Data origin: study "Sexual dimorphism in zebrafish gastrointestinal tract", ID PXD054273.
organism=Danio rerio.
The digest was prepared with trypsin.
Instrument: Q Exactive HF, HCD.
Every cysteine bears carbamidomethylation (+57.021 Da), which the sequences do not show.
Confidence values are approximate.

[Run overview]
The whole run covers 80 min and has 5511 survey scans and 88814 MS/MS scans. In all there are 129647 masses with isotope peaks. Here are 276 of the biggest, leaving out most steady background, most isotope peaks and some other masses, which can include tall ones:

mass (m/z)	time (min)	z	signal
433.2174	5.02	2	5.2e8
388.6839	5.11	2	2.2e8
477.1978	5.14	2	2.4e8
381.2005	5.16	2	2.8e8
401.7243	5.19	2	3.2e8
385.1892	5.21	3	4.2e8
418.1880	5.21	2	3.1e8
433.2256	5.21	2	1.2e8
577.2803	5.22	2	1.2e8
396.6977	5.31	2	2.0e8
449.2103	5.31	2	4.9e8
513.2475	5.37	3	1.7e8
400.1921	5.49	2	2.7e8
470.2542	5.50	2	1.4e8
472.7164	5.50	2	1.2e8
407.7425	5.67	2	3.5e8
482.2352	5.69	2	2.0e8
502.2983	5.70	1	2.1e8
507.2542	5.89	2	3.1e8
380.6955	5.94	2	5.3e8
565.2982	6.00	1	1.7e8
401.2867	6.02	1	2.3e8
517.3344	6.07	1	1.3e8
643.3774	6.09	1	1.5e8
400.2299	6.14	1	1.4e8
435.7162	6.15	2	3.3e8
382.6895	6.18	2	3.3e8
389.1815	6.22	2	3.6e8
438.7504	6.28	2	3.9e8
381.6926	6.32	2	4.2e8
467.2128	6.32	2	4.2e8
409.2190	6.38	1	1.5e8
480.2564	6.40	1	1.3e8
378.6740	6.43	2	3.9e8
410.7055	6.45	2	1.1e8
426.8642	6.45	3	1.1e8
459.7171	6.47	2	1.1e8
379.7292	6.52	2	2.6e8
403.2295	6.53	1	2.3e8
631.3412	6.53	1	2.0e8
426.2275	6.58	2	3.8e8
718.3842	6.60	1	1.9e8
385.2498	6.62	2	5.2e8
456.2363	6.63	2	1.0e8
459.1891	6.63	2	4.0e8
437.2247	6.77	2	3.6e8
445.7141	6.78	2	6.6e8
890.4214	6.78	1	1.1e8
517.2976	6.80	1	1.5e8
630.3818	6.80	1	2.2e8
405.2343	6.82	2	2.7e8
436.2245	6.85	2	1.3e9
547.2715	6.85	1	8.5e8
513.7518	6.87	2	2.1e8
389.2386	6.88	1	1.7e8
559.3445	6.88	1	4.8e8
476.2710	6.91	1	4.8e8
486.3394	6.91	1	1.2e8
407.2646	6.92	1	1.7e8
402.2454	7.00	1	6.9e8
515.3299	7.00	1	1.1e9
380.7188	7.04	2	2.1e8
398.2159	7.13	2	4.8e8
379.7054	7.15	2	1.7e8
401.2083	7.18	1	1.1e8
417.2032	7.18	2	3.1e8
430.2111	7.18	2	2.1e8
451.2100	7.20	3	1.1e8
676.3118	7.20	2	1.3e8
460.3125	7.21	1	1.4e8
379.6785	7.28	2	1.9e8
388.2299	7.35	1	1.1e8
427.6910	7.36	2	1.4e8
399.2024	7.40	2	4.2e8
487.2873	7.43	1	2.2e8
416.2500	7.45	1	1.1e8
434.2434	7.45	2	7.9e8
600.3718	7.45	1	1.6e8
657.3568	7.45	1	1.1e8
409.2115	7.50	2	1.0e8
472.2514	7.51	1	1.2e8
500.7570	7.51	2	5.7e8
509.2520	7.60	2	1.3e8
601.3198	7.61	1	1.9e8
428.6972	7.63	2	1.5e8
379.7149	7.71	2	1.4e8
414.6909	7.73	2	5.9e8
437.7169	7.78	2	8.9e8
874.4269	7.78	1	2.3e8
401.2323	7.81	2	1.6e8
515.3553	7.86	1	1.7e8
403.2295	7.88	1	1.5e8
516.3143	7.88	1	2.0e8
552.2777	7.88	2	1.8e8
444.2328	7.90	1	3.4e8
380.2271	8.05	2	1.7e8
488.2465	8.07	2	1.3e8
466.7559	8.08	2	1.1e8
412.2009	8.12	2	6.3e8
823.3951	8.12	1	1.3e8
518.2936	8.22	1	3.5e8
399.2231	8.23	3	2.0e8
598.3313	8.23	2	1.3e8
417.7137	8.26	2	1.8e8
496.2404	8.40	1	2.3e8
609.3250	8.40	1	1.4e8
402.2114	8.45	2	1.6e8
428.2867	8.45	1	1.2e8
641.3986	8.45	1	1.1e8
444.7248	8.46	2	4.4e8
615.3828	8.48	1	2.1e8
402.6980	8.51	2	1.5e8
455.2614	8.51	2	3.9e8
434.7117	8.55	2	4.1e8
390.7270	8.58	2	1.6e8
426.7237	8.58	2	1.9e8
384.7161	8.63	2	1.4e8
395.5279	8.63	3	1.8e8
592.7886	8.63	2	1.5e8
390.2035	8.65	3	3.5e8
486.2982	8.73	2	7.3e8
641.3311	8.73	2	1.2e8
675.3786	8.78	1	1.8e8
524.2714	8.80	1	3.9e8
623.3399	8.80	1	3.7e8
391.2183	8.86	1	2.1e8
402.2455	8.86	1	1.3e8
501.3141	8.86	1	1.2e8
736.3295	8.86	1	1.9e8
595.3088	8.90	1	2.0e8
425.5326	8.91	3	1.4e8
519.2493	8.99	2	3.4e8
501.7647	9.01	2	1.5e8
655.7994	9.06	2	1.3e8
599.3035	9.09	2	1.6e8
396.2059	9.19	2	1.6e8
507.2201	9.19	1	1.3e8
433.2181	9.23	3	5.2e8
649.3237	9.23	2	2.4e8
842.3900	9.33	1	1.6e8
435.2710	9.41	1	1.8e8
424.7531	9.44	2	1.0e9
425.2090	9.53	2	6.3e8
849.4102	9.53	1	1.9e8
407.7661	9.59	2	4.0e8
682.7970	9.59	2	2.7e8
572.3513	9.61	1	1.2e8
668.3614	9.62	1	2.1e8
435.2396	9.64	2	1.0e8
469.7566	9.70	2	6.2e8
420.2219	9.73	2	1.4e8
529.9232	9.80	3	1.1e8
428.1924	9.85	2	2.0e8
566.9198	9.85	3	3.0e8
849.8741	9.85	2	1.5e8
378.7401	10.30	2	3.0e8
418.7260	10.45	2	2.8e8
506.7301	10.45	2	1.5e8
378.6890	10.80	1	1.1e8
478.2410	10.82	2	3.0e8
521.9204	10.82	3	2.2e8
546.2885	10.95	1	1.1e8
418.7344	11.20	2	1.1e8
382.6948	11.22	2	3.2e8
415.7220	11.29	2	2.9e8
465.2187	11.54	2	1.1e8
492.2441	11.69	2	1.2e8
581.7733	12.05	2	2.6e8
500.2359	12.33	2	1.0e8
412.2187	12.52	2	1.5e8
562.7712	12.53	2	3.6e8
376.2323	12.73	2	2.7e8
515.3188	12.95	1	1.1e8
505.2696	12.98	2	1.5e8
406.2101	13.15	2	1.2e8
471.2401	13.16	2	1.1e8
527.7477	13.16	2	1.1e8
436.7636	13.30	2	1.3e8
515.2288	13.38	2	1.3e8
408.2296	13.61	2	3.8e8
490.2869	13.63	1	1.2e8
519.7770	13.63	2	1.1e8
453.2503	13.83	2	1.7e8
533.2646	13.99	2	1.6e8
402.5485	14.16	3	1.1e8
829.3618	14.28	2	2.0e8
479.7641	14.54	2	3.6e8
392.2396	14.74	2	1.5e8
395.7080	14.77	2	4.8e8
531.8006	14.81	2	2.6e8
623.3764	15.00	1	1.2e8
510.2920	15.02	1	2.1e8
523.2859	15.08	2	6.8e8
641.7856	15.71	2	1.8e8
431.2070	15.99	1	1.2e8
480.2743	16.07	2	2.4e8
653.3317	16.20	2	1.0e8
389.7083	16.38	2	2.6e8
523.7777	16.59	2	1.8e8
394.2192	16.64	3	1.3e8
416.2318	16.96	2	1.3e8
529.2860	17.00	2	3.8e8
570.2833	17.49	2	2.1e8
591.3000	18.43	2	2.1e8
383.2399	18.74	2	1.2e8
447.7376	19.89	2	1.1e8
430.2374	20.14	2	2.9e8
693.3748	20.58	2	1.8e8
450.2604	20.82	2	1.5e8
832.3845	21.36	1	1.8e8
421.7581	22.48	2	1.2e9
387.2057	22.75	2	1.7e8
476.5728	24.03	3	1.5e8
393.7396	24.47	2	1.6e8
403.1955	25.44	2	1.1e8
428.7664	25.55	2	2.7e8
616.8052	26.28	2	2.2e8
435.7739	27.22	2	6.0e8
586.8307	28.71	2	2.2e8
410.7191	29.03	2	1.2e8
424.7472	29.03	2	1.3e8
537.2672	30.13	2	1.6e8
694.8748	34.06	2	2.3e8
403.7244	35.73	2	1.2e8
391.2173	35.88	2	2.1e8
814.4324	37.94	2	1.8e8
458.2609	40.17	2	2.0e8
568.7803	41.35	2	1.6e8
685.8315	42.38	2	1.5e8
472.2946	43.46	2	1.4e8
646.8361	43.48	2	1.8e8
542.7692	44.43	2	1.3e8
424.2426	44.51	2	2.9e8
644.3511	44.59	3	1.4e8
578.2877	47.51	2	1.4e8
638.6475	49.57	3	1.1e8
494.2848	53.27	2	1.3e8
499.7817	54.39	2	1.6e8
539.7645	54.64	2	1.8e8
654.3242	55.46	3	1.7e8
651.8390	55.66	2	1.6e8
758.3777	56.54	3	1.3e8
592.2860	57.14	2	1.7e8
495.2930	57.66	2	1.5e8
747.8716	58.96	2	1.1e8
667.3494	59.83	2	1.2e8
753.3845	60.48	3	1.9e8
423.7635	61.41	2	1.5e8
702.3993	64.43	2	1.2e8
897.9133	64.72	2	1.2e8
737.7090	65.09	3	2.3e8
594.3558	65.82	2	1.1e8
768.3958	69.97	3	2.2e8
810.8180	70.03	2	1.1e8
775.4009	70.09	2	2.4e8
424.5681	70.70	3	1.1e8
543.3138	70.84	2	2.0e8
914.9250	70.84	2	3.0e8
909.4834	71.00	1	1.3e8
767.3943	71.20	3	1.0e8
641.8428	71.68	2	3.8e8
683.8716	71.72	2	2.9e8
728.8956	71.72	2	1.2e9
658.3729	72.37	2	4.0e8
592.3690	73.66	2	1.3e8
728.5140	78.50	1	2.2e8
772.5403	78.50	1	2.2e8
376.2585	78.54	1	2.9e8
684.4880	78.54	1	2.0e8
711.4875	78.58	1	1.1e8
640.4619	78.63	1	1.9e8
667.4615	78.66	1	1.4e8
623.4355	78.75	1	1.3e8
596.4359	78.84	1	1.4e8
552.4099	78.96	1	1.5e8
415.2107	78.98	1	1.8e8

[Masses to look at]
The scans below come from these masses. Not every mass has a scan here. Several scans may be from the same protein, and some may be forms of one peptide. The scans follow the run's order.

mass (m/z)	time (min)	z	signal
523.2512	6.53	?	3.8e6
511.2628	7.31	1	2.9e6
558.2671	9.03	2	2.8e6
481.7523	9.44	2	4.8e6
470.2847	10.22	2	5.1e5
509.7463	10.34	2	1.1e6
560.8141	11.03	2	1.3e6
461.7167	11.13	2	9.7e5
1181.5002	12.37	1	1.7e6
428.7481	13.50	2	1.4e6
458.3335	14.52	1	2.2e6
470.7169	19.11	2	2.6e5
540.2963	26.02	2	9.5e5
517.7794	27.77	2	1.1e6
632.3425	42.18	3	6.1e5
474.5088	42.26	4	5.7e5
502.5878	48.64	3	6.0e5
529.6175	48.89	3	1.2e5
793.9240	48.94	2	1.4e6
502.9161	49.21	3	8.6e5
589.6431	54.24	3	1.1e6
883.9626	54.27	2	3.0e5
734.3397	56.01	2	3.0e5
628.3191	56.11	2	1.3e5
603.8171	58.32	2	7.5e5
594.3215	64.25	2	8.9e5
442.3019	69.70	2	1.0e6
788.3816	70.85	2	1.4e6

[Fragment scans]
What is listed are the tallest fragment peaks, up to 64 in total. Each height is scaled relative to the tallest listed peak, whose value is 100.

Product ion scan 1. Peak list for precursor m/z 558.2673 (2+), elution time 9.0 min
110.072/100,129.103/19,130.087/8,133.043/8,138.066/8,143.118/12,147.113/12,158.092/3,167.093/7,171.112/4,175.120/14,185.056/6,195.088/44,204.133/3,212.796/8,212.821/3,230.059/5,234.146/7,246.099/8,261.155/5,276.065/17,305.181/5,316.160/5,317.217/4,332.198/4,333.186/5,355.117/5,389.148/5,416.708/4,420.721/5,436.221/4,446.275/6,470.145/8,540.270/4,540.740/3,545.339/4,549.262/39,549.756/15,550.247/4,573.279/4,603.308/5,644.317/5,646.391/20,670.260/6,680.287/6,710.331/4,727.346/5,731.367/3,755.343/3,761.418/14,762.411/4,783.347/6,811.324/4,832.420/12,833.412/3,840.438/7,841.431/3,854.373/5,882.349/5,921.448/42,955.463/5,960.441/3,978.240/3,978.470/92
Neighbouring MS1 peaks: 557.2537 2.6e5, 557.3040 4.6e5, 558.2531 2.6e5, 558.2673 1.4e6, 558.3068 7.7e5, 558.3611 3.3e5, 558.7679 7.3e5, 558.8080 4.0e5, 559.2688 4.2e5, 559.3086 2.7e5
Hits:
#1 HGCDTVIASR	0.99
Peak labels: H immonium 110.07 | C(cam) immonium 133.04 | y1-NH3 158.09 | a2 167.09 | y1 175.12 | b2 195.09 | int(CD) 276.07 | y3-NH3 316.16 | y3 333.19 | b3 355.12 | y4 446.28 | b4 470.15 | y5 545.34 | parent-H2O²⁺ 549.26 | parent-NH3²⁺ 549.76 | y6 646.39 | b6 670.26 | y7 761.42 | b7 783.35 | b8 854.37 | y8 921.45 | y9 978.47

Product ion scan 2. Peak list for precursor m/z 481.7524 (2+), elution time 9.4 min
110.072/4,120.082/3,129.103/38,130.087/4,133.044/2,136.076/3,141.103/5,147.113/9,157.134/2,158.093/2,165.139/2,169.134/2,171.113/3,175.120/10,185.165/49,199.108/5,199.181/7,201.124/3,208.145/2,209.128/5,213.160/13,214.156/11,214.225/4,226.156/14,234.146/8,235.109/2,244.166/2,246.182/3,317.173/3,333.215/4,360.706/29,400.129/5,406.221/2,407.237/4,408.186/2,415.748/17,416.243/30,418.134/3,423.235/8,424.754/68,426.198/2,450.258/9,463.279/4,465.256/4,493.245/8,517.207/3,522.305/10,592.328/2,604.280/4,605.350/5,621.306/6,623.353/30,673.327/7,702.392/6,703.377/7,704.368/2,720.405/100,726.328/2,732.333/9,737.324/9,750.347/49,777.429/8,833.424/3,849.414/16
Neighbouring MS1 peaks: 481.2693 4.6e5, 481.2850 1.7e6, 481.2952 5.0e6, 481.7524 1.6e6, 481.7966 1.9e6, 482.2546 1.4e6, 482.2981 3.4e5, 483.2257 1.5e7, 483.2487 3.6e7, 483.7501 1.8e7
Hits:
#1 LVEQCVSK	0.99
Peak labels: y1-H2O 129.10 | y1-NH3 130.09 | C(cam) immonium 133.04 | y1 147.11 | a2 185.17 | b2 213.16 | y2 234.15 | y3 333.22 | y4 493.25 | int(VEQC) 517.21 | y5-NH3 604.28 | y5 621.31 | y6-H2O 732.33 | y6 750.35 | y7 849.41

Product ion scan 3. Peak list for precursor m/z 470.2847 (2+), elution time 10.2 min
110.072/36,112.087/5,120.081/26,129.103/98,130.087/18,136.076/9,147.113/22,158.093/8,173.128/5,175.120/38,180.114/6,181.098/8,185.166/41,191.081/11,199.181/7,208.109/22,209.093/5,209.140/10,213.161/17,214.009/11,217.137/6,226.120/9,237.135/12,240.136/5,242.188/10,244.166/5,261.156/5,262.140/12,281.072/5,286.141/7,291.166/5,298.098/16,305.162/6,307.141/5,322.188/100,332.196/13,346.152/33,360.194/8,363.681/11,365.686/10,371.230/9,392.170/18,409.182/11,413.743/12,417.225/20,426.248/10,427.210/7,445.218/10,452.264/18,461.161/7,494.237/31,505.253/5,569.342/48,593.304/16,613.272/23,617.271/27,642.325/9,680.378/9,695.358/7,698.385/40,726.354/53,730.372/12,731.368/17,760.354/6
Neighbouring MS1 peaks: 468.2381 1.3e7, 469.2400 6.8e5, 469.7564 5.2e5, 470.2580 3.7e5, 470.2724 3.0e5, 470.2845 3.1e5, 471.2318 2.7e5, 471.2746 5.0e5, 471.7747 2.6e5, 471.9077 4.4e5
Hits: no peptide assigned

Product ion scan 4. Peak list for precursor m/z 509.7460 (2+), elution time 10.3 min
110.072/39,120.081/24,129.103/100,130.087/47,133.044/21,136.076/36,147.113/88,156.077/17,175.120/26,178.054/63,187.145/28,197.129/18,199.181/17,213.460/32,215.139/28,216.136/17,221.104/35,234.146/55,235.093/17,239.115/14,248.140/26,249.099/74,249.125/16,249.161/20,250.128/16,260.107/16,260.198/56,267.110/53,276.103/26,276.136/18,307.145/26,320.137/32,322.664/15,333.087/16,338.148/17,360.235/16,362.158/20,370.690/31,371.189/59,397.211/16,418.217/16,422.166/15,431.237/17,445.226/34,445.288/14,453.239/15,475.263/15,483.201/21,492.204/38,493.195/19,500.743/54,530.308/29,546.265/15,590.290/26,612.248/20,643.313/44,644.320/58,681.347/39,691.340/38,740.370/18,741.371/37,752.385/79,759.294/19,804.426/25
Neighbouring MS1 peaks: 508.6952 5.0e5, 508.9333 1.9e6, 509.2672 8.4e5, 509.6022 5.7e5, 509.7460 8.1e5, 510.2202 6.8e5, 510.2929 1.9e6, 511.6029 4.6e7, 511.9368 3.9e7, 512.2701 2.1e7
Hits:
#1 EHAYEEIK	0.99
Peak labels: H immonium 110.07 | y1-H2O 129.10 | y1-NH3 130.09 | Y immonium 136.08 | y1 147.11 | a2 239.12 | b2-H2O 249.10 | y2 260.20 | b2 267.11 | b3-H2O 320.14 | b3 338.15 | y7²⁺ 445.23 | b4-H2O 483.20 | int(AYEE) 493.20 | parent-H2O²⁺ 500.74 | b5-H2O 612.25 | y5 681.35 | y6 752.39 | b6 759.29

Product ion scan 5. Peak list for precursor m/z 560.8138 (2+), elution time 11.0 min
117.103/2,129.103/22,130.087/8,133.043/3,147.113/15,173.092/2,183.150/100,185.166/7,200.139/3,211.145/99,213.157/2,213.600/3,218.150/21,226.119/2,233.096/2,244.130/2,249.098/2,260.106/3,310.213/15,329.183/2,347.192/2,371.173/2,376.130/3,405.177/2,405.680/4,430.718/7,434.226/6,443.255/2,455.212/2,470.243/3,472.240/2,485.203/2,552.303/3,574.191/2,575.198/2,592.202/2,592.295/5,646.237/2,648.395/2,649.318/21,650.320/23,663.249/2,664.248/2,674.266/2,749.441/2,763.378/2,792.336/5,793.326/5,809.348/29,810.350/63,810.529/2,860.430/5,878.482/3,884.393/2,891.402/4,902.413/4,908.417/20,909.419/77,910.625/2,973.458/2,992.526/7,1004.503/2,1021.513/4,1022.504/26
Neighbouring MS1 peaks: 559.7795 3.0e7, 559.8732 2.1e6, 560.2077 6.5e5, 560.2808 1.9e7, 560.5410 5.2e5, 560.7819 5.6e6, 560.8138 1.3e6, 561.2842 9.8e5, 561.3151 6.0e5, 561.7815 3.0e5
Hits:
#1 KNETLSSTLK	0.90
Peak labels: y1-H2O 129.10 | y1-NH3 130.09 | y1 147.11 | b2-NH3 226.12 | parent-NH3²⁺ 552.30 | y6 648.40 | y7 749.44 | y8 878.48 | y9 992.53

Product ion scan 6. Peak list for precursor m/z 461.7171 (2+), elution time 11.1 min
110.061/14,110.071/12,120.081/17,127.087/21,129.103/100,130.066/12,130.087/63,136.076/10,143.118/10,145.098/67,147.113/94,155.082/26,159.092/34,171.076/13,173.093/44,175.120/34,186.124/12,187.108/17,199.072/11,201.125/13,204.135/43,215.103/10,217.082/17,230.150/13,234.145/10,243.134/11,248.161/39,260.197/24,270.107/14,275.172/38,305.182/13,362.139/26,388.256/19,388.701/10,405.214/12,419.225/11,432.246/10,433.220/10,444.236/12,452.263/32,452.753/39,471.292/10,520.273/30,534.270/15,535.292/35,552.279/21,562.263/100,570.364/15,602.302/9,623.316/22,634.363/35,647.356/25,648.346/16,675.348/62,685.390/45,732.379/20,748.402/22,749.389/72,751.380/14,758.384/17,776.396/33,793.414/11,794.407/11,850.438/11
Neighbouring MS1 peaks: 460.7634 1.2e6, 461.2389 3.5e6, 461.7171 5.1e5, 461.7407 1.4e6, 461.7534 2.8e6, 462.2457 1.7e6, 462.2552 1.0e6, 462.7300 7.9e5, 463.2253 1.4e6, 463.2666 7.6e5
Hits:
#1 ESWTNASK	0.99
Peak labels: y1-H2O 129.10 | y1-NH3 130.09 | y1 147.11 | W immonium 159.09 | b2-H2O 199.07 | b2 217.08 | y2 234.15 | y3 305.18 | y4 419.23 | y5 520.27
Probable second peptide in the scan: ATDVM[Oxidation]IAGK [z=2] - b2 173.09 | y2 204.14 | y3 275.17 | y4 388.26 | y5 535.29 | y6 634.36 | y7 749.39 | y8 850.44

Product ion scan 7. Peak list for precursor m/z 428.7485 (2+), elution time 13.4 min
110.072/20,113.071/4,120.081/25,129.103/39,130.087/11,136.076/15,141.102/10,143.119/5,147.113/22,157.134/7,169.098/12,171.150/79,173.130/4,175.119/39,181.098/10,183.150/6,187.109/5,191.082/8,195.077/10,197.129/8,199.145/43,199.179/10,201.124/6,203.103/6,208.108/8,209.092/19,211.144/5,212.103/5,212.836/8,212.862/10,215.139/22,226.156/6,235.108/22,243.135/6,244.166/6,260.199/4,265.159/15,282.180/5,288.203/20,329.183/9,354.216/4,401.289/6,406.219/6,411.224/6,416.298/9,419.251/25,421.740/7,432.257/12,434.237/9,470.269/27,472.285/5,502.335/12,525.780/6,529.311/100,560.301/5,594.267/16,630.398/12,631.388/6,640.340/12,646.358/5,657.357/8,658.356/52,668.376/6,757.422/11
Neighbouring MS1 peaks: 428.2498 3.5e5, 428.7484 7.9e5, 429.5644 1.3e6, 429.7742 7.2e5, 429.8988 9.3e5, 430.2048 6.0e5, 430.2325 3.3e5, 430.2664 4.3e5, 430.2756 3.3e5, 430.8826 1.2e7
Hits:
#1 VVEPGSIR	0.99
Peak labels: a2 171.15 | int(SI-CO) 173.13 | y1 175.12 | b2 199.15 | int(SI) 201.12 | y5²⁺ 265.16 | y2 288.20 | y4 432.26 | y5 529.31 | y6-H2O 640.34 | y6 658.36 | y7 757.42

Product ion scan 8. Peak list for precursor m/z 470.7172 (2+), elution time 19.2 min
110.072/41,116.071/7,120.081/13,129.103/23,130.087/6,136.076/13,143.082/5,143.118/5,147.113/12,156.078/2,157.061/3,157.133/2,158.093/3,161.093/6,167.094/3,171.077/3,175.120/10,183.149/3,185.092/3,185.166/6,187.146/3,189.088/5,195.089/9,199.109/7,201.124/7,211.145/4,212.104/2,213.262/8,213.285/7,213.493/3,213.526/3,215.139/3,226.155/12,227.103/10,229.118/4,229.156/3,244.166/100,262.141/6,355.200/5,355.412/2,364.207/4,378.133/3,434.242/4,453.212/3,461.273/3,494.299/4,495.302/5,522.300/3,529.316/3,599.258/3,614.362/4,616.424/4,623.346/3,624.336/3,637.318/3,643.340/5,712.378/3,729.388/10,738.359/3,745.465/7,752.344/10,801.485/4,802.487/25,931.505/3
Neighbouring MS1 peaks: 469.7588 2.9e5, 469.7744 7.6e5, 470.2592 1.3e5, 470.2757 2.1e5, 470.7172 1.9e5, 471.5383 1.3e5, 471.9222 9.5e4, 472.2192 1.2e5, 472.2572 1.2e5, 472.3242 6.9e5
Hits:
#1 STDDFIDK	0.90
Peak labels: F immonium 120.08 | y1-H2O 129.10 | y1-NH3 130.09 | y1 147.11 | a2 161.09 | b2-H2O 171.08 | b2 189.09 | y2 262.14 | y4 522.30 | y5 637.32 | y6 752.34

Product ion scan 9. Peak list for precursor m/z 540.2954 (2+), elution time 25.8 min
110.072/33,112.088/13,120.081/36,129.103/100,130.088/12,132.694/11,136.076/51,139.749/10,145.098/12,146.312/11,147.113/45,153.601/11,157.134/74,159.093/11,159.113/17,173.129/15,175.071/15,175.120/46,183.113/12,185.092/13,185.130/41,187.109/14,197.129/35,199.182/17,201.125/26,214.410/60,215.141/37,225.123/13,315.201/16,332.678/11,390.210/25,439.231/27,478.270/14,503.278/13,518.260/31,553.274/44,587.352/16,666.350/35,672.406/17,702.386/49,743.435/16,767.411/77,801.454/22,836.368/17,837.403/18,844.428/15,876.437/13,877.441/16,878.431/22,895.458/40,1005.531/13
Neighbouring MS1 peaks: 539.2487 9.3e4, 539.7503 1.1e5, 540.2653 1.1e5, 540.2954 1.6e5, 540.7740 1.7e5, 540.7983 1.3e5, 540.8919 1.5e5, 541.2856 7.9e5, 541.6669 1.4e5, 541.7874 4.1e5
Hits:
#1 ALQTLYTNR	0.99
Peak labels: R-NH3 immonium 112.09 | Y immonium 136.08 | a2 157.13 | y1 175.12 | b2 185.13 | y3 390.21 | y7-H2O²⁺ 439.23 | y4 553.27 | y5 666.35 | y6 767.41 | y7-H2O 877.44 | y7-NH3 878.43 | y7 895.46

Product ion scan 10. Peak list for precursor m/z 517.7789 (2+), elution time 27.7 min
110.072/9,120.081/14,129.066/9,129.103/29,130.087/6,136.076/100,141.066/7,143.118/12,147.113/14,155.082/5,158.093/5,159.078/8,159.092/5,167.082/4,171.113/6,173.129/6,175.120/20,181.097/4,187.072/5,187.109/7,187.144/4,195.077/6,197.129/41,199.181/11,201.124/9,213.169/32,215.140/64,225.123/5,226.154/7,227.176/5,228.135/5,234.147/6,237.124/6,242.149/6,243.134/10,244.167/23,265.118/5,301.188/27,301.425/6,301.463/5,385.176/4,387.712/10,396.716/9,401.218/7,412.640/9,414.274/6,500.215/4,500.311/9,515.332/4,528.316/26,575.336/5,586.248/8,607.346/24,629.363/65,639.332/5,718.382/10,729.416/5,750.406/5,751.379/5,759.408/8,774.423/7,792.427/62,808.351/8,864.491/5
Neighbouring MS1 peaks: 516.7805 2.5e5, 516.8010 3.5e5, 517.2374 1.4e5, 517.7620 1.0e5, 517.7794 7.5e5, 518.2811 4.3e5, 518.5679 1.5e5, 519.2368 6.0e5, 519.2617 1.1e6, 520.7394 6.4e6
Hits:
#1 EIYTNLGPK	0.99
Peak labels: y1-H2O 129.10 | y1-NH3 130.09 | Y immonium 136.08 | int(LG-CO) 143.12 | y1 147.11 | int(GP) 155.08 | int(LG) 171.11 | a2 215.14 | b2-H2O 225.12 | y2-H2O 226.15 | int(NL) 228.14 | int(YT-CO) 237.12 | b2 243.13 | y2 244.17 | int(YT) 265.12 | y3 301.19 | y7-H2O²⁺ 387.71 | y7²⁺ 396.72 | y4 414.27 | y5 528.32 | y6 629.36 | y7-H2O 774.42 | y7 792.43

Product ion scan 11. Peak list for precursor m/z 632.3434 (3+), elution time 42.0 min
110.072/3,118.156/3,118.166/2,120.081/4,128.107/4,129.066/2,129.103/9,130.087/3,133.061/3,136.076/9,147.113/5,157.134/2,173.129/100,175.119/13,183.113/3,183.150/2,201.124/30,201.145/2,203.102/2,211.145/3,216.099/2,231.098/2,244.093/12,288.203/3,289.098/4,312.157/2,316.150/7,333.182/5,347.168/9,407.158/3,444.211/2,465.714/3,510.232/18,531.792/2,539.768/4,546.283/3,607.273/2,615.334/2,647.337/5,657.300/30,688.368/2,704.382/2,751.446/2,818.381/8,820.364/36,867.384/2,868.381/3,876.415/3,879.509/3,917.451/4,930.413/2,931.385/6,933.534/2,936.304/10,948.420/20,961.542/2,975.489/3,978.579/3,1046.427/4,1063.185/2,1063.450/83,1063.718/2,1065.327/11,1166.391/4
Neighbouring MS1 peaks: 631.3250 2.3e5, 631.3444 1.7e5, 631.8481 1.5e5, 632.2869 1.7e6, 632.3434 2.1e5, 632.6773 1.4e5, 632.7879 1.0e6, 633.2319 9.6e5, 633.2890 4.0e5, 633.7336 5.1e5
Hits:
#1 GANKPLLGQVVGTGDFHGK	0.90
Peak labels: H immonium 110.07 | F immonium 120.08 | b2 129.07 | y1-H2O 129.10 | y1-NH3 130.09 | y1 147.11 | b15²⁺ 704.38 | b8 751.45 | y8 818.38 | b9 879.51 | y9 917.45 | b10-NH3 961.54 | b10 978.58
Probable second peptide in the scan: TVDQYFYGDR [z=2] - y1 175.12 | b2 201.12 | b3 316.15 | y3 347.17 | b4 444.21 | y4 510.23 | b5 607.27 | y5 657.30 | y6 820.36 | y7 948.42 | y8 1063.45

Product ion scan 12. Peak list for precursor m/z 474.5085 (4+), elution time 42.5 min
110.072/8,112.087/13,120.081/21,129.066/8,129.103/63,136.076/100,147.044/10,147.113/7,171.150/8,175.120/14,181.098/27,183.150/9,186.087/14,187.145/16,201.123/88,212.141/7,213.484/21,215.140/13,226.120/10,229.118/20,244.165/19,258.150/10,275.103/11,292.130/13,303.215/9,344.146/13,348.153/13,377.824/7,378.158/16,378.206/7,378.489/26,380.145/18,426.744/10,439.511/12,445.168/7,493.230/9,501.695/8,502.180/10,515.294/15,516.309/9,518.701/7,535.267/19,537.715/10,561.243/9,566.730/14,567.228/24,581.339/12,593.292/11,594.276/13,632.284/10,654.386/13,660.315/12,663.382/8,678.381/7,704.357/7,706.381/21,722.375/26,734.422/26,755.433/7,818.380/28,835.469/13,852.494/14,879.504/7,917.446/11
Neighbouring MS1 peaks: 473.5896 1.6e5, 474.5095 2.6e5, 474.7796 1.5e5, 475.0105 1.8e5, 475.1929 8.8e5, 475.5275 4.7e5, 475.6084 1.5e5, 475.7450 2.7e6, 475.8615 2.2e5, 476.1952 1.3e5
The same neutral mass as scan 11, at another charge and at about the same time. Shared peaks include that scan's b2, b9, y1, y8 and y9.
Hits:
#1 GANKPLLGQVVGTGDFHGK	0.90
Peak labels: H immonium 110.07 | F immonium 120.08 | b2 129.07 | y1-H2O 129.10 | y1 147.11 | b5-NH3²⁺ 226.12 | b6 581.34 | y6 660.32 | b8-NH3 734.42 | y8 818.38 | b9 879.50 | y9 917.45

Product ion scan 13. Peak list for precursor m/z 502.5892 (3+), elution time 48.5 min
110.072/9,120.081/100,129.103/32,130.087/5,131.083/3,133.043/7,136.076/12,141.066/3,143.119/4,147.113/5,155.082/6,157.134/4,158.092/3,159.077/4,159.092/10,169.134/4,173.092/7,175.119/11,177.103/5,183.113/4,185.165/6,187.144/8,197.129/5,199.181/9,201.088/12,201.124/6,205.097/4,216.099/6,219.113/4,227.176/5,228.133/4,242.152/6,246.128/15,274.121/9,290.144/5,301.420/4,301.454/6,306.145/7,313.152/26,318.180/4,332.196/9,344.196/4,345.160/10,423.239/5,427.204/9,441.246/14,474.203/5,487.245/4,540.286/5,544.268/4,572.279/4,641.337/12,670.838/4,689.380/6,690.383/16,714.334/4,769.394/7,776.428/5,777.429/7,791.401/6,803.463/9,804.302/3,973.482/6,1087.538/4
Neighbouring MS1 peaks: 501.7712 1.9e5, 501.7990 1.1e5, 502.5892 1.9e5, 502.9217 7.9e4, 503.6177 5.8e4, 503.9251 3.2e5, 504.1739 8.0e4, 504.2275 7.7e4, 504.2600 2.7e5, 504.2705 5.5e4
Hits:
#1 FGTLNGFQTLHDR	0.99
Peak labels: H immonium 110.07 | F immonium 120.08 | y1-NH3 158.09 | y1 175.12 | a2 177.10 | b2 205.10 | y2 290.14 | b3 306.15 | y3 427.20 | y8²⁺ 487.25 | y4 540.29 | y9²⁺ 544.27 | b6-H2O 572.28 | y5 641.34 | y12-H2O²⁺ 670.84 | y6 769.39 | y8 973.48 | y9 1087.54

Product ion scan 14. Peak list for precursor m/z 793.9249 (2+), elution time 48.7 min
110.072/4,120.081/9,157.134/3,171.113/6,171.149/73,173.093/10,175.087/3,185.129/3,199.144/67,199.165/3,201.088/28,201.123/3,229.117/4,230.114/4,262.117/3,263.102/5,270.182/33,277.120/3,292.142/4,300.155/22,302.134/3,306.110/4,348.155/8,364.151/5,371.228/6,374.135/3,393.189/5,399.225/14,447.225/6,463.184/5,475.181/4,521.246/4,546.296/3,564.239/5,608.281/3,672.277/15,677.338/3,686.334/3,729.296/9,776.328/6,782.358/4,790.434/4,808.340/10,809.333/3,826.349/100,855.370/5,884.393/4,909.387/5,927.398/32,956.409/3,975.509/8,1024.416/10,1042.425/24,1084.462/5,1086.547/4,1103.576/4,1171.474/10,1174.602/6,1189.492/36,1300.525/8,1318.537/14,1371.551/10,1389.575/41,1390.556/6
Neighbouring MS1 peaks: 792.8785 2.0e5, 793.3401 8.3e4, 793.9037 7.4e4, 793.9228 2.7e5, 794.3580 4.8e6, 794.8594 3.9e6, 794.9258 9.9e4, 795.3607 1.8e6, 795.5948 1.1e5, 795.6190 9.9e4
Hits:
#1 AIDLAQGQLGSSAIDK	0.90
Peak labels: a2 157.13 | b2 185.13 | b3 300.16 | y7 677.34 | y8 790.43 | y10 975.51 | y11-NH3 1086.55 | y11 1103.58 | y12 1174.60

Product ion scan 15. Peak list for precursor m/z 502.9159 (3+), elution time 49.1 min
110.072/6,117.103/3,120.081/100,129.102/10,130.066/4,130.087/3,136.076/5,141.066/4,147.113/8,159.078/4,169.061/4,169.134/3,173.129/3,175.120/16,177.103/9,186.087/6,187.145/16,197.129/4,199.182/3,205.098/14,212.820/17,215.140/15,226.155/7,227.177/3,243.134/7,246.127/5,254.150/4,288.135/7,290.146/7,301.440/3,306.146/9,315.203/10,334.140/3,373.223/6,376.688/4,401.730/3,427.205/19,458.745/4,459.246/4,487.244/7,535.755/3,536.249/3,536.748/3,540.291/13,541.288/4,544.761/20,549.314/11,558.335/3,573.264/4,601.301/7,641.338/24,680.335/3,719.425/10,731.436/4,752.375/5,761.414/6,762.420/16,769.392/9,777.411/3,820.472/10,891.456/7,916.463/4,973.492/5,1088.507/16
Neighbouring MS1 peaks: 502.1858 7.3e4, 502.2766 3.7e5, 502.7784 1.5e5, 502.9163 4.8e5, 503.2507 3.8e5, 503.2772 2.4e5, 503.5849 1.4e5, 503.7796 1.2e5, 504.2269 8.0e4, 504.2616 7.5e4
Against scan 13, this peptide measures about 0.98 Da heavier. The peaks in common include that scan's y1, y2, y3, y4, y5, y6, y8 and y8²⁺. Moved by the same mass, divided by the ion's charge: that scan's y9 to 1088.51, y9²⁺ to 544.76.
Hits:
#1 FGTLN[Deamidated]GFQTLHDR	0.99
Peak labels: H immonium 110.07 | F immonium 120.08 | int(GT-H2O) 141.07 | int(GT) 159.08 | y1 175.12 | a2 177.10 | int(TL-CO) 187.15 | int(TL-H2O) 197.13 | b2 205.10 | int(TL) 215.14 | b3-H2O 288.14 | y2 290.15 | b3 306.15 | y6-NH3²⁺ 376.69 | y3 427.21 | y8²⁺ 487.24 | y9-H2O²⁺ 535.76 | y9-NH3²⁺ 536.25 | y9-NH3²⁺ isotope 536.75 | y4 540.29 | y9²⁺ 544.76 | b6-H2O 573.26 | y10²⁺ 601.30 | y5 641.34 | y12²⁺ 680.34 | y6-NH3 752.38 | y6 769.39 | y7 916.46 | y8 973.49 | y9 1088.51

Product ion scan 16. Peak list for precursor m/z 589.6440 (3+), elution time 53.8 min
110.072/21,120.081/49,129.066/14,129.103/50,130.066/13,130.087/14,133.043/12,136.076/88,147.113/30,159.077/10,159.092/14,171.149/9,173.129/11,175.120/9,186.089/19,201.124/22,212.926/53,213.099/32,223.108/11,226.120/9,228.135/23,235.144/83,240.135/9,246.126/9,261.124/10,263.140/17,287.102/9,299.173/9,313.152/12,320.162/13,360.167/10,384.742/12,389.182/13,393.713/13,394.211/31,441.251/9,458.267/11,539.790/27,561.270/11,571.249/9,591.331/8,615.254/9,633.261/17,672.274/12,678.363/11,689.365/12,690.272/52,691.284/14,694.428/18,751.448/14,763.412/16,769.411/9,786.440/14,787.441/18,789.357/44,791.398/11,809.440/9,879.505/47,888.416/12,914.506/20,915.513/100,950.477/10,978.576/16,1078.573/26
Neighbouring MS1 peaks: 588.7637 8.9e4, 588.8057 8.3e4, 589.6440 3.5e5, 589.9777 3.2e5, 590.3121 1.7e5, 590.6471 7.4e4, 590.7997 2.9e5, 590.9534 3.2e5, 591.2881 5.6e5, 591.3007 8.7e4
Relative to scan 12, the neutral mass is about 128.09 Da lighter. Recurring here: that scan's b2 and b9. Moved by the same mass: that scan's y9 to 789.36 (y8 here).
Hits:
#1 GANKPLLGQVVGTGDFHG	0.99
Peak labels: H immonium 110.07 | F immonium 120.08 | b2 129.07 | y2 213.10 | b5-NH3²⁺ 226.12 | int(LGQ) 299.17 | y3 360.17 | y6-H2O 615.25 | y6 633.26 | y7-H2O 672.27 | b7 694.43 | b8 751.45 | b16-NH3²⁺ 769.41 | y8 789.36 | b9 879.51 | y9 888.42 | b10 978.58

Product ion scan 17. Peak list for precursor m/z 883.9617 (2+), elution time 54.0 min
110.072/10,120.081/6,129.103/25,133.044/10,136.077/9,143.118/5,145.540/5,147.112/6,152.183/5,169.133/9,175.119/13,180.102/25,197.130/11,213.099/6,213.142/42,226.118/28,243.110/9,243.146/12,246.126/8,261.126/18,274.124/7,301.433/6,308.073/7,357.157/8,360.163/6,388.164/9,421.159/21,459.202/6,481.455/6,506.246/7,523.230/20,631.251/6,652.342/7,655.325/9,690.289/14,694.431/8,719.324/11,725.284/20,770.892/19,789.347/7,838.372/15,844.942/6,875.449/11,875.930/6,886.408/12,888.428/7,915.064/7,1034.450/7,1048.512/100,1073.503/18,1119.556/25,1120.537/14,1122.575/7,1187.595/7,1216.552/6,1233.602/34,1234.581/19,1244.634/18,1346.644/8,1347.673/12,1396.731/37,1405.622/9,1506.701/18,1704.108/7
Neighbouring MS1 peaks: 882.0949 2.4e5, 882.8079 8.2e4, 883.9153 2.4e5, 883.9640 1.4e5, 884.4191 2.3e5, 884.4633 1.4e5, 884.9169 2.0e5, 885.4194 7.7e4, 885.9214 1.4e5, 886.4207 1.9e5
The same neutral mass as scan 16, in a different charge state and at about the same time. Recurring here: that scan's b7, y2 and y9.
Hits:
#1 GANKPLLGQVVGTGDFHG	0.90
Peak labels: H immonium 110.07 | F immonium 120.08 | y2 213.10 | b3 243.11 | y7 690.29 | b7 694.43 | parent-NH3²⁺ 875.45 | y9 888.43 | y11 1073.50 | y14 1396.73

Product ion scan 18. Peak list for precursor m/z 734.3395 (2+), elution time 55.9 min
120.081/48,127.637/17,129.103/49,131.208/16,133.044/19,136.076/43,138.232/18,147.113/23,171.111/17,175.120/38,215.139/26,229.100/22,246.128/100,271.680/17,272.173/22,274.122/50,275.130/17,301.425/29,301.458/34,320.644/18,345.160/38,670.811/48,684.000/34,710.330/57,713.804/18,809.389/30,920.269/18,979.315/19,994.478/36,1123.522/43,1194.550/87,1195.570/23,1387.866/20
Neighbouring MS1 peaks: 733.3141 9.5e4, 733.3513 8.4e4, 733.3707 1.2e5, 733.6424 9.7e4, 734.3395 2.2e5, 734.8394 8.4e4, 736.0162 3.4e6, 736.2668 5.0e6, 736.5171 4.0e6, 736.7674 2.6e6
Hits:
#1 CLAENAVFLCDR	0.99
Peak labels: F immonium 120.08 | a1 133.04 | int(AV) 171.11 | y1 175.12 | a2 246.13 | b2 274.12 | b3 345.16 | y5 710.33 | y8 994.48 | y9 1123.52 | y10 1194.55

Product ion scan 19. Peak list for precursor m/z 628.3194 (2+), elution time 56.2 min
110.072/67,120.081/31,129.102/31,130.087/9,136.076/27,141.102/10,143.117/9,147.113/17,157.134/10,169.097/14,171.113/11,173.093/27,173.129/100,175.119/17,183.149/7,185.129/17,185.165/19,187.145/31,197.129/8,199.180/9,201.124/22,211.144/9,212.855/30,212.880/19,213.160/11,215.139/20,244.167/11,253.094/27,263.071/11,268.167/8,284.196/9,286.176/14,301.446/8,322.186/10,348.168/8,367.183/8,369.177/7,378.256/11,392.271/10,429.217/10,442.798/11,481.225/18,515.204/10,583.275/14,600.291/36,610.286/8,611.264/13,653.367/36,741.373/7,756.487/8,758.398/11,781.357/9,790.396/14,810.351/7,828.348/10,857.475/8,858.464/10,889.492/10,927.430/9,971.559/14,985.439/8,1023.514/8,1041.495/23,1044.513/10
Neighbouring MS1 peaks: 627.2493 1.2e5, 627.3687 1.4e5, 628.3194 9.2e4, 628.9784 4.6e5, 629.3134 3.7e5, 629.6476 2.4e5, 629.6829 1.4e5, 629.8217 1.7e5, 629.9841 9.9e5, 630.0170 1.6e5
Hits:
#1 TIFIEQSDFR	0.50
Peak labels: F immonium 120.08 | y1 175.12 | a2 187.15 | b2-H2O 197.13 | b2 215.14 | y2 322.19 | y6 781.36 | y8 1041.50

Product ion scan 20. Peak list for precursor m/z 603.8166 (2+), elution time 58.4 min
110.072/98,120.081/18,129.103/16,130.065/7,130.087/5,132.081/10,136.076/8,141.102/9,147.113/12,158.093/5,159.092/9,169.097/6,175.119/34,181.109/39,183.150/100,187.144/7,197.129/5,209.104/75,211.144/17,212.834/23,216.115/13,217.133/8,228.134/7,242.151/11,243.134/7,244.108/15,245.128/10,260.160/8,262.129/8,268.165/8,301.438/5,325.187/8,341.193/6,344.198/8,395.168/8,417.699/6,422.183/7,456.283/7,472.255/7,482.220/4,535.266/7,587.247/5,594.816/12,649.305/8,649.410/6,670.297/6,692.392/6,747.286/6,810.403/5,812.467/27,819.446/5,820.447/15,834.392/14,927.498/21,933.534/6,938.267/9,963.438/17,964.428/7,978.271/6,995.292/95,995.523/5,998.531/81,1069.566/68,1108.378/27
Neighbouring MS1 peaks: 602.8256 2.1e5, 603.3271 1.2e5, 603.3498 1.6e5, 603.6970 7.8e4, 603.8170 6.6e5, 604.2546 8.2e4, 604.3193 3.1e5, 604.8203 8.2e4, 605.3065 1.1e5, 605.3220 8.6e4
Hits:
#1 HAADYFTLLR	0.99
Peak labels: H immonium 110.07 | F immonium 120.08 | Y immonium 136.08 | y1-NH3 158.09 | y1 175.12 | a2 181.11 | b2 209.10 | b3-H2O 262.13 | b4 395.17 | parent-H2O²⁺ 594.82 | y5 649.41 | y6 812.47 | y7 927.50 | y8 998.53 | y9 1069.57

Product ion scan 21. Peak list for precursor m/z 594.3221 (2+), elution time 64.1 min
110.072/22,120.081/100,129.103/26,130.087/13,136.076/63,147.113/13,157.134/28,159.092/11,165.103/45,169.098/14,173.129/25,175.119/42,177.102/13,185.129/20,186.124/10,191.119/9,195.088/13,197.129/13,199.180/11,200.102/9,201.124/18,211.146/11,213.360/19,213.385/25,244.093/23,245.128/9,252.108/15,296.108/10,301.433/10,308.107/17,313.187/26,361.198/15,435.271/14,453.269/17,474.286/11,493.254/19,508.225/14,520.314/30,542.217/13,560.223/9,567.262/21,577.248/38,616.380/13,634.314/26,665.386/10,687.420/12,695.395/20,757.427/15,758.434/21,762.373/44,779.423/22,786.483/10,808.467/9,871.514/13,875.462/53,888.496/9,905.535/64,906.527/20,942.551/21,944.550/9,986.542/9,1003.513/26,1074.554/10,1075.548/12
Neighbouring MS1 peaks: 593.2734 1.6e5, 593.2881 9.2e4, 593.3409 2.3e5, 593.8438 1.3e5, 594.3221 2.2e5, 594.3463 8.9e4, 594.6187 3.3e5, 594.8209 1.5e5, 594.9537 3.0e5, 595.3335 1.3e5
Hits:
#1 LAQLQCLWR	0.99
Peak labels: a2 157.13 | W immonium 159.09 | y1 175.12 | b2 185.13 | b3 313.19 | y2 361.20 | y3 474.29 | y4 634.31 | y5 762.37 | y6 875.46 | y7 1003.51 | y8 1074.55 | y8 isotope 1075.55

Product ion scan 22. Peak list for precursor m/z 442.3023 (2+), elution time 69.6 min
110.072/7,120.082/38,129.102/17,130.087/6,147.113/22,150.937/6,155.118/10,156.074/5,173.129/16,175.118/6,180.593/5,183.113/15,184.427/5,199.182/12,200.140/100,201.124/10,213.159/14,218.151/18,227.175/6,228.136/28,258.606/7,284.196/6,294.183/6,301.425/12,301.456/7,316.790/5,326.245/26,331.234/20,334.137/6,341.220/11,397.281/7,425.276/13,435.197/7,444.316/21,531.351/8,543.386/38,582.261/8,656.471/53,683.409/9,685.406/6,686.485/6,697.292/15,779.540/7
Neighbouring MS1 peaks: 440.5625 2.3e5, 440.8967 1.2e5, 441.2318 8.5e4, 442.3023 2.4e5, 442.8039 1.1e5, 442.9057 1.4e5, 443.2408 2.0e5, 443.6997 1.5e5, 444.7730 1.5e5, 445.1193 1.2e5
Hits:
#1 NLLVLLAK	0.99
Peak labels: y1-H2O 129.10 | y1-NH3 130.09 | y1 147.11 | int(LL-CO) 199.18 | a2 200.14 | y2-NH3 201.12 | int(LV) 213.16 | y2 218.15 | int(LL) 227.18 | b2 228.14 | int(LLV) 326.25 | y3 331.23 | b3 341.22 | int(VLLA) 397.28 | y4 444.32 | y5 543.39 | y6 656.47

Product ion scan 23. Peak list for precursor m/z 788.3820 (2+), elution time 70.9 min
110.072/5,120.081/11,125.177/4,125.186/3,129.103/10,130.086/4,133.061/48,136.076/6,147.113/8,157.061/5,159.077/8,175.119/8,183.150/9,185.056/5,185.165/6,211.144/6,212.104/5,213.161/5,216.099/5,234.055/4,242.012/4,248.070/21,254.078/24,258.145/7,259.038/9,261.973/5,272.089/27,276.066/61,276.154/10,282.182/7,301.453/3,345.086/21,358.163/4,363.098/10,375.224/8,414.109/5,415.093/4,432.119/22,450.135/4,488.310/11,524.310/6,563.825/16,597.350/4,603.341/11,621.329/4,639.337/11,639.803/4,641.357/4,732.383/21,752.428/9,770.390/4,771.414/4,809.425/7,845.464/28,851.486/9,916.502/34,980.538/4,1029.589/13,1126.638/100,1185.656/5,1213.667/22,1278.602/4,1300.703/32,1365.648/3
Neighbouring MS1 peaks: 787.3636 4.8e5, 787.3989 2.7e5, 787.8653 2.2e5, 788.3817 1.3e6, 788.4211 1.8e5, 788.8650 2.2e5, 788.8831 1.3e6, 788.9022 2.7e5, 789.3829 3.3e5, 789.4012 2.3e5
Hits:
#1 DCSSPLALEDLVEK	0.99
Peak labels: y1-H2O 129.10 | y1-NH3 130.09 | y1 147.11 | int(PL-CO) 183.15 | int(LV-CO) 185.17 | int(PL) 211.14 | int(LV) 213.16 | a2 248.07 | y2-H2O 258.15 | b2 276.07 | y2 276.15 | int(PLA) 282.18 | b3-H2O 345.09 | int(LED) 358.16 | b3 363.10 | y3 375.22 | b4-H2O 432.12 | b4 450.14 | y4 488.31 | int(PLALE) 524.31 | y10²⁺ 563.83 | y5 603.34 | int(PLALED) 639.34 | y6 732.38 | y7 845.46 | y8 916.50 | y9 1029.59 | y10 1126.64 | y11 1213.67 | y12 1300.70

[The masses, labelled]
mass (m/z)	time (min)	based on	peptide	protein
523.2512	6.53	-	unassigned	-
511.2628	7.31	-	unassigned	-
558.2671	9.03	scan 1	HGCDTVIASR	decr2
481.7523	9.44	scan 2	LVEQCVSK	dpm1
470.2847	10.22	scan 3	unassigned	-
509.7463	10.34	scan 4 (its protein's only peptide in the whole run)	EHAYEEIK	cmah (rests on one peptide)
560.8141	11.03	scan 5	KNETLSSTLK	qars1
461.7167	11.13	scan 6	ESWTNASK	usp9
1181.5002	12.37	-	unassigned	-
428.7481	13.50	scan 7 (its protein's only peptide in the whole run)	VVEPGSIR	dnaja2b (rests on one peptide)
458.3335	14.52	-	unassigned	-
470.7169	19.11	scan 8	STDDFIDK	nckap1
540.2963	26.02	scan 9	ALQTLYTNR	stag1b
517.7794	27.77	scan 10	EIYTNLGPK	usp9
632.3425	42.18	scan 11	GANKPLLGQVVGTGDFHGK	si:dkey-4e7.3
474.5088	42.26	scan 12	GANKPLLGQVVGTGDFHGK	si:dkey-4e7.3
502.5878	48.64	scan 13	FGTLNGFQTLHDR	usp9
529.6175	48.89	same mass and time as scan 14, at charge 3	AIDLAQGQLGSSAIDK	qars1
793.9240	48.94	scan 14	AIDLAQGQLGSSAIDK	qars1
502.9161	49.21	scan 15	FGTLN[Deamidated]GFQTLHDR	usp9
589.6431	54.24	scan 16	GANKPLLGQVVGTGDFHG	si:dkey-4e7.3
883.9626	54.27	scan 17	GANKPLLGQVVGTGDFHG	si:dkey-4e7.3
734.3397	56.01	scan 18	CLAENAVFLCDR	usp9
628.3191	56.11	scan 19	TIFIEQSDFR (uncertain)	qars1, if the peptide is right
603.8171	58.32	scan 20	HAADYFTLLR	usp9
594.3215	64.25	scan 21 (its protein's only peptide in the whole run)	LAQLQCLWR	slc66a3 (rests on one peptide)
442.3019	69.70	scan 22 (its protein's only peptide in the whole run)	NLLVLLAK	atg7 (rests on one peptide)
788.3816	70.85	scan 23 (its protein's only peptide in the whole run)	DCSSPLALEDLVEK	sec31b (rests on one peptide)

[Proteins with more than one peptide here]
- Scans 5 and 14: 2 peptides of Glutamine--tRNA ligase (qars1, A0AB13AB14). These scans cover residues 23-32 and 34-49 of its 774 residues. Scan 19 may belong here too.
- Scans 6, 10, 13, 15, 18 and 20: 5 peptides of ubiquitinyl hydrolase 1 (usp9, A0A8M2BF50). These scans cover residues 228-240, 474-481, 683-694, 795-803 and 1375-1384 of its 2594 residues.
- Scans 11, 12, 16 and 17: 2 peptides of Uncharacterized protein isoform X1 (si:dkey-4e7.3, A0A8M2BES5). These scans cover residues 136-154 of its 388 residues.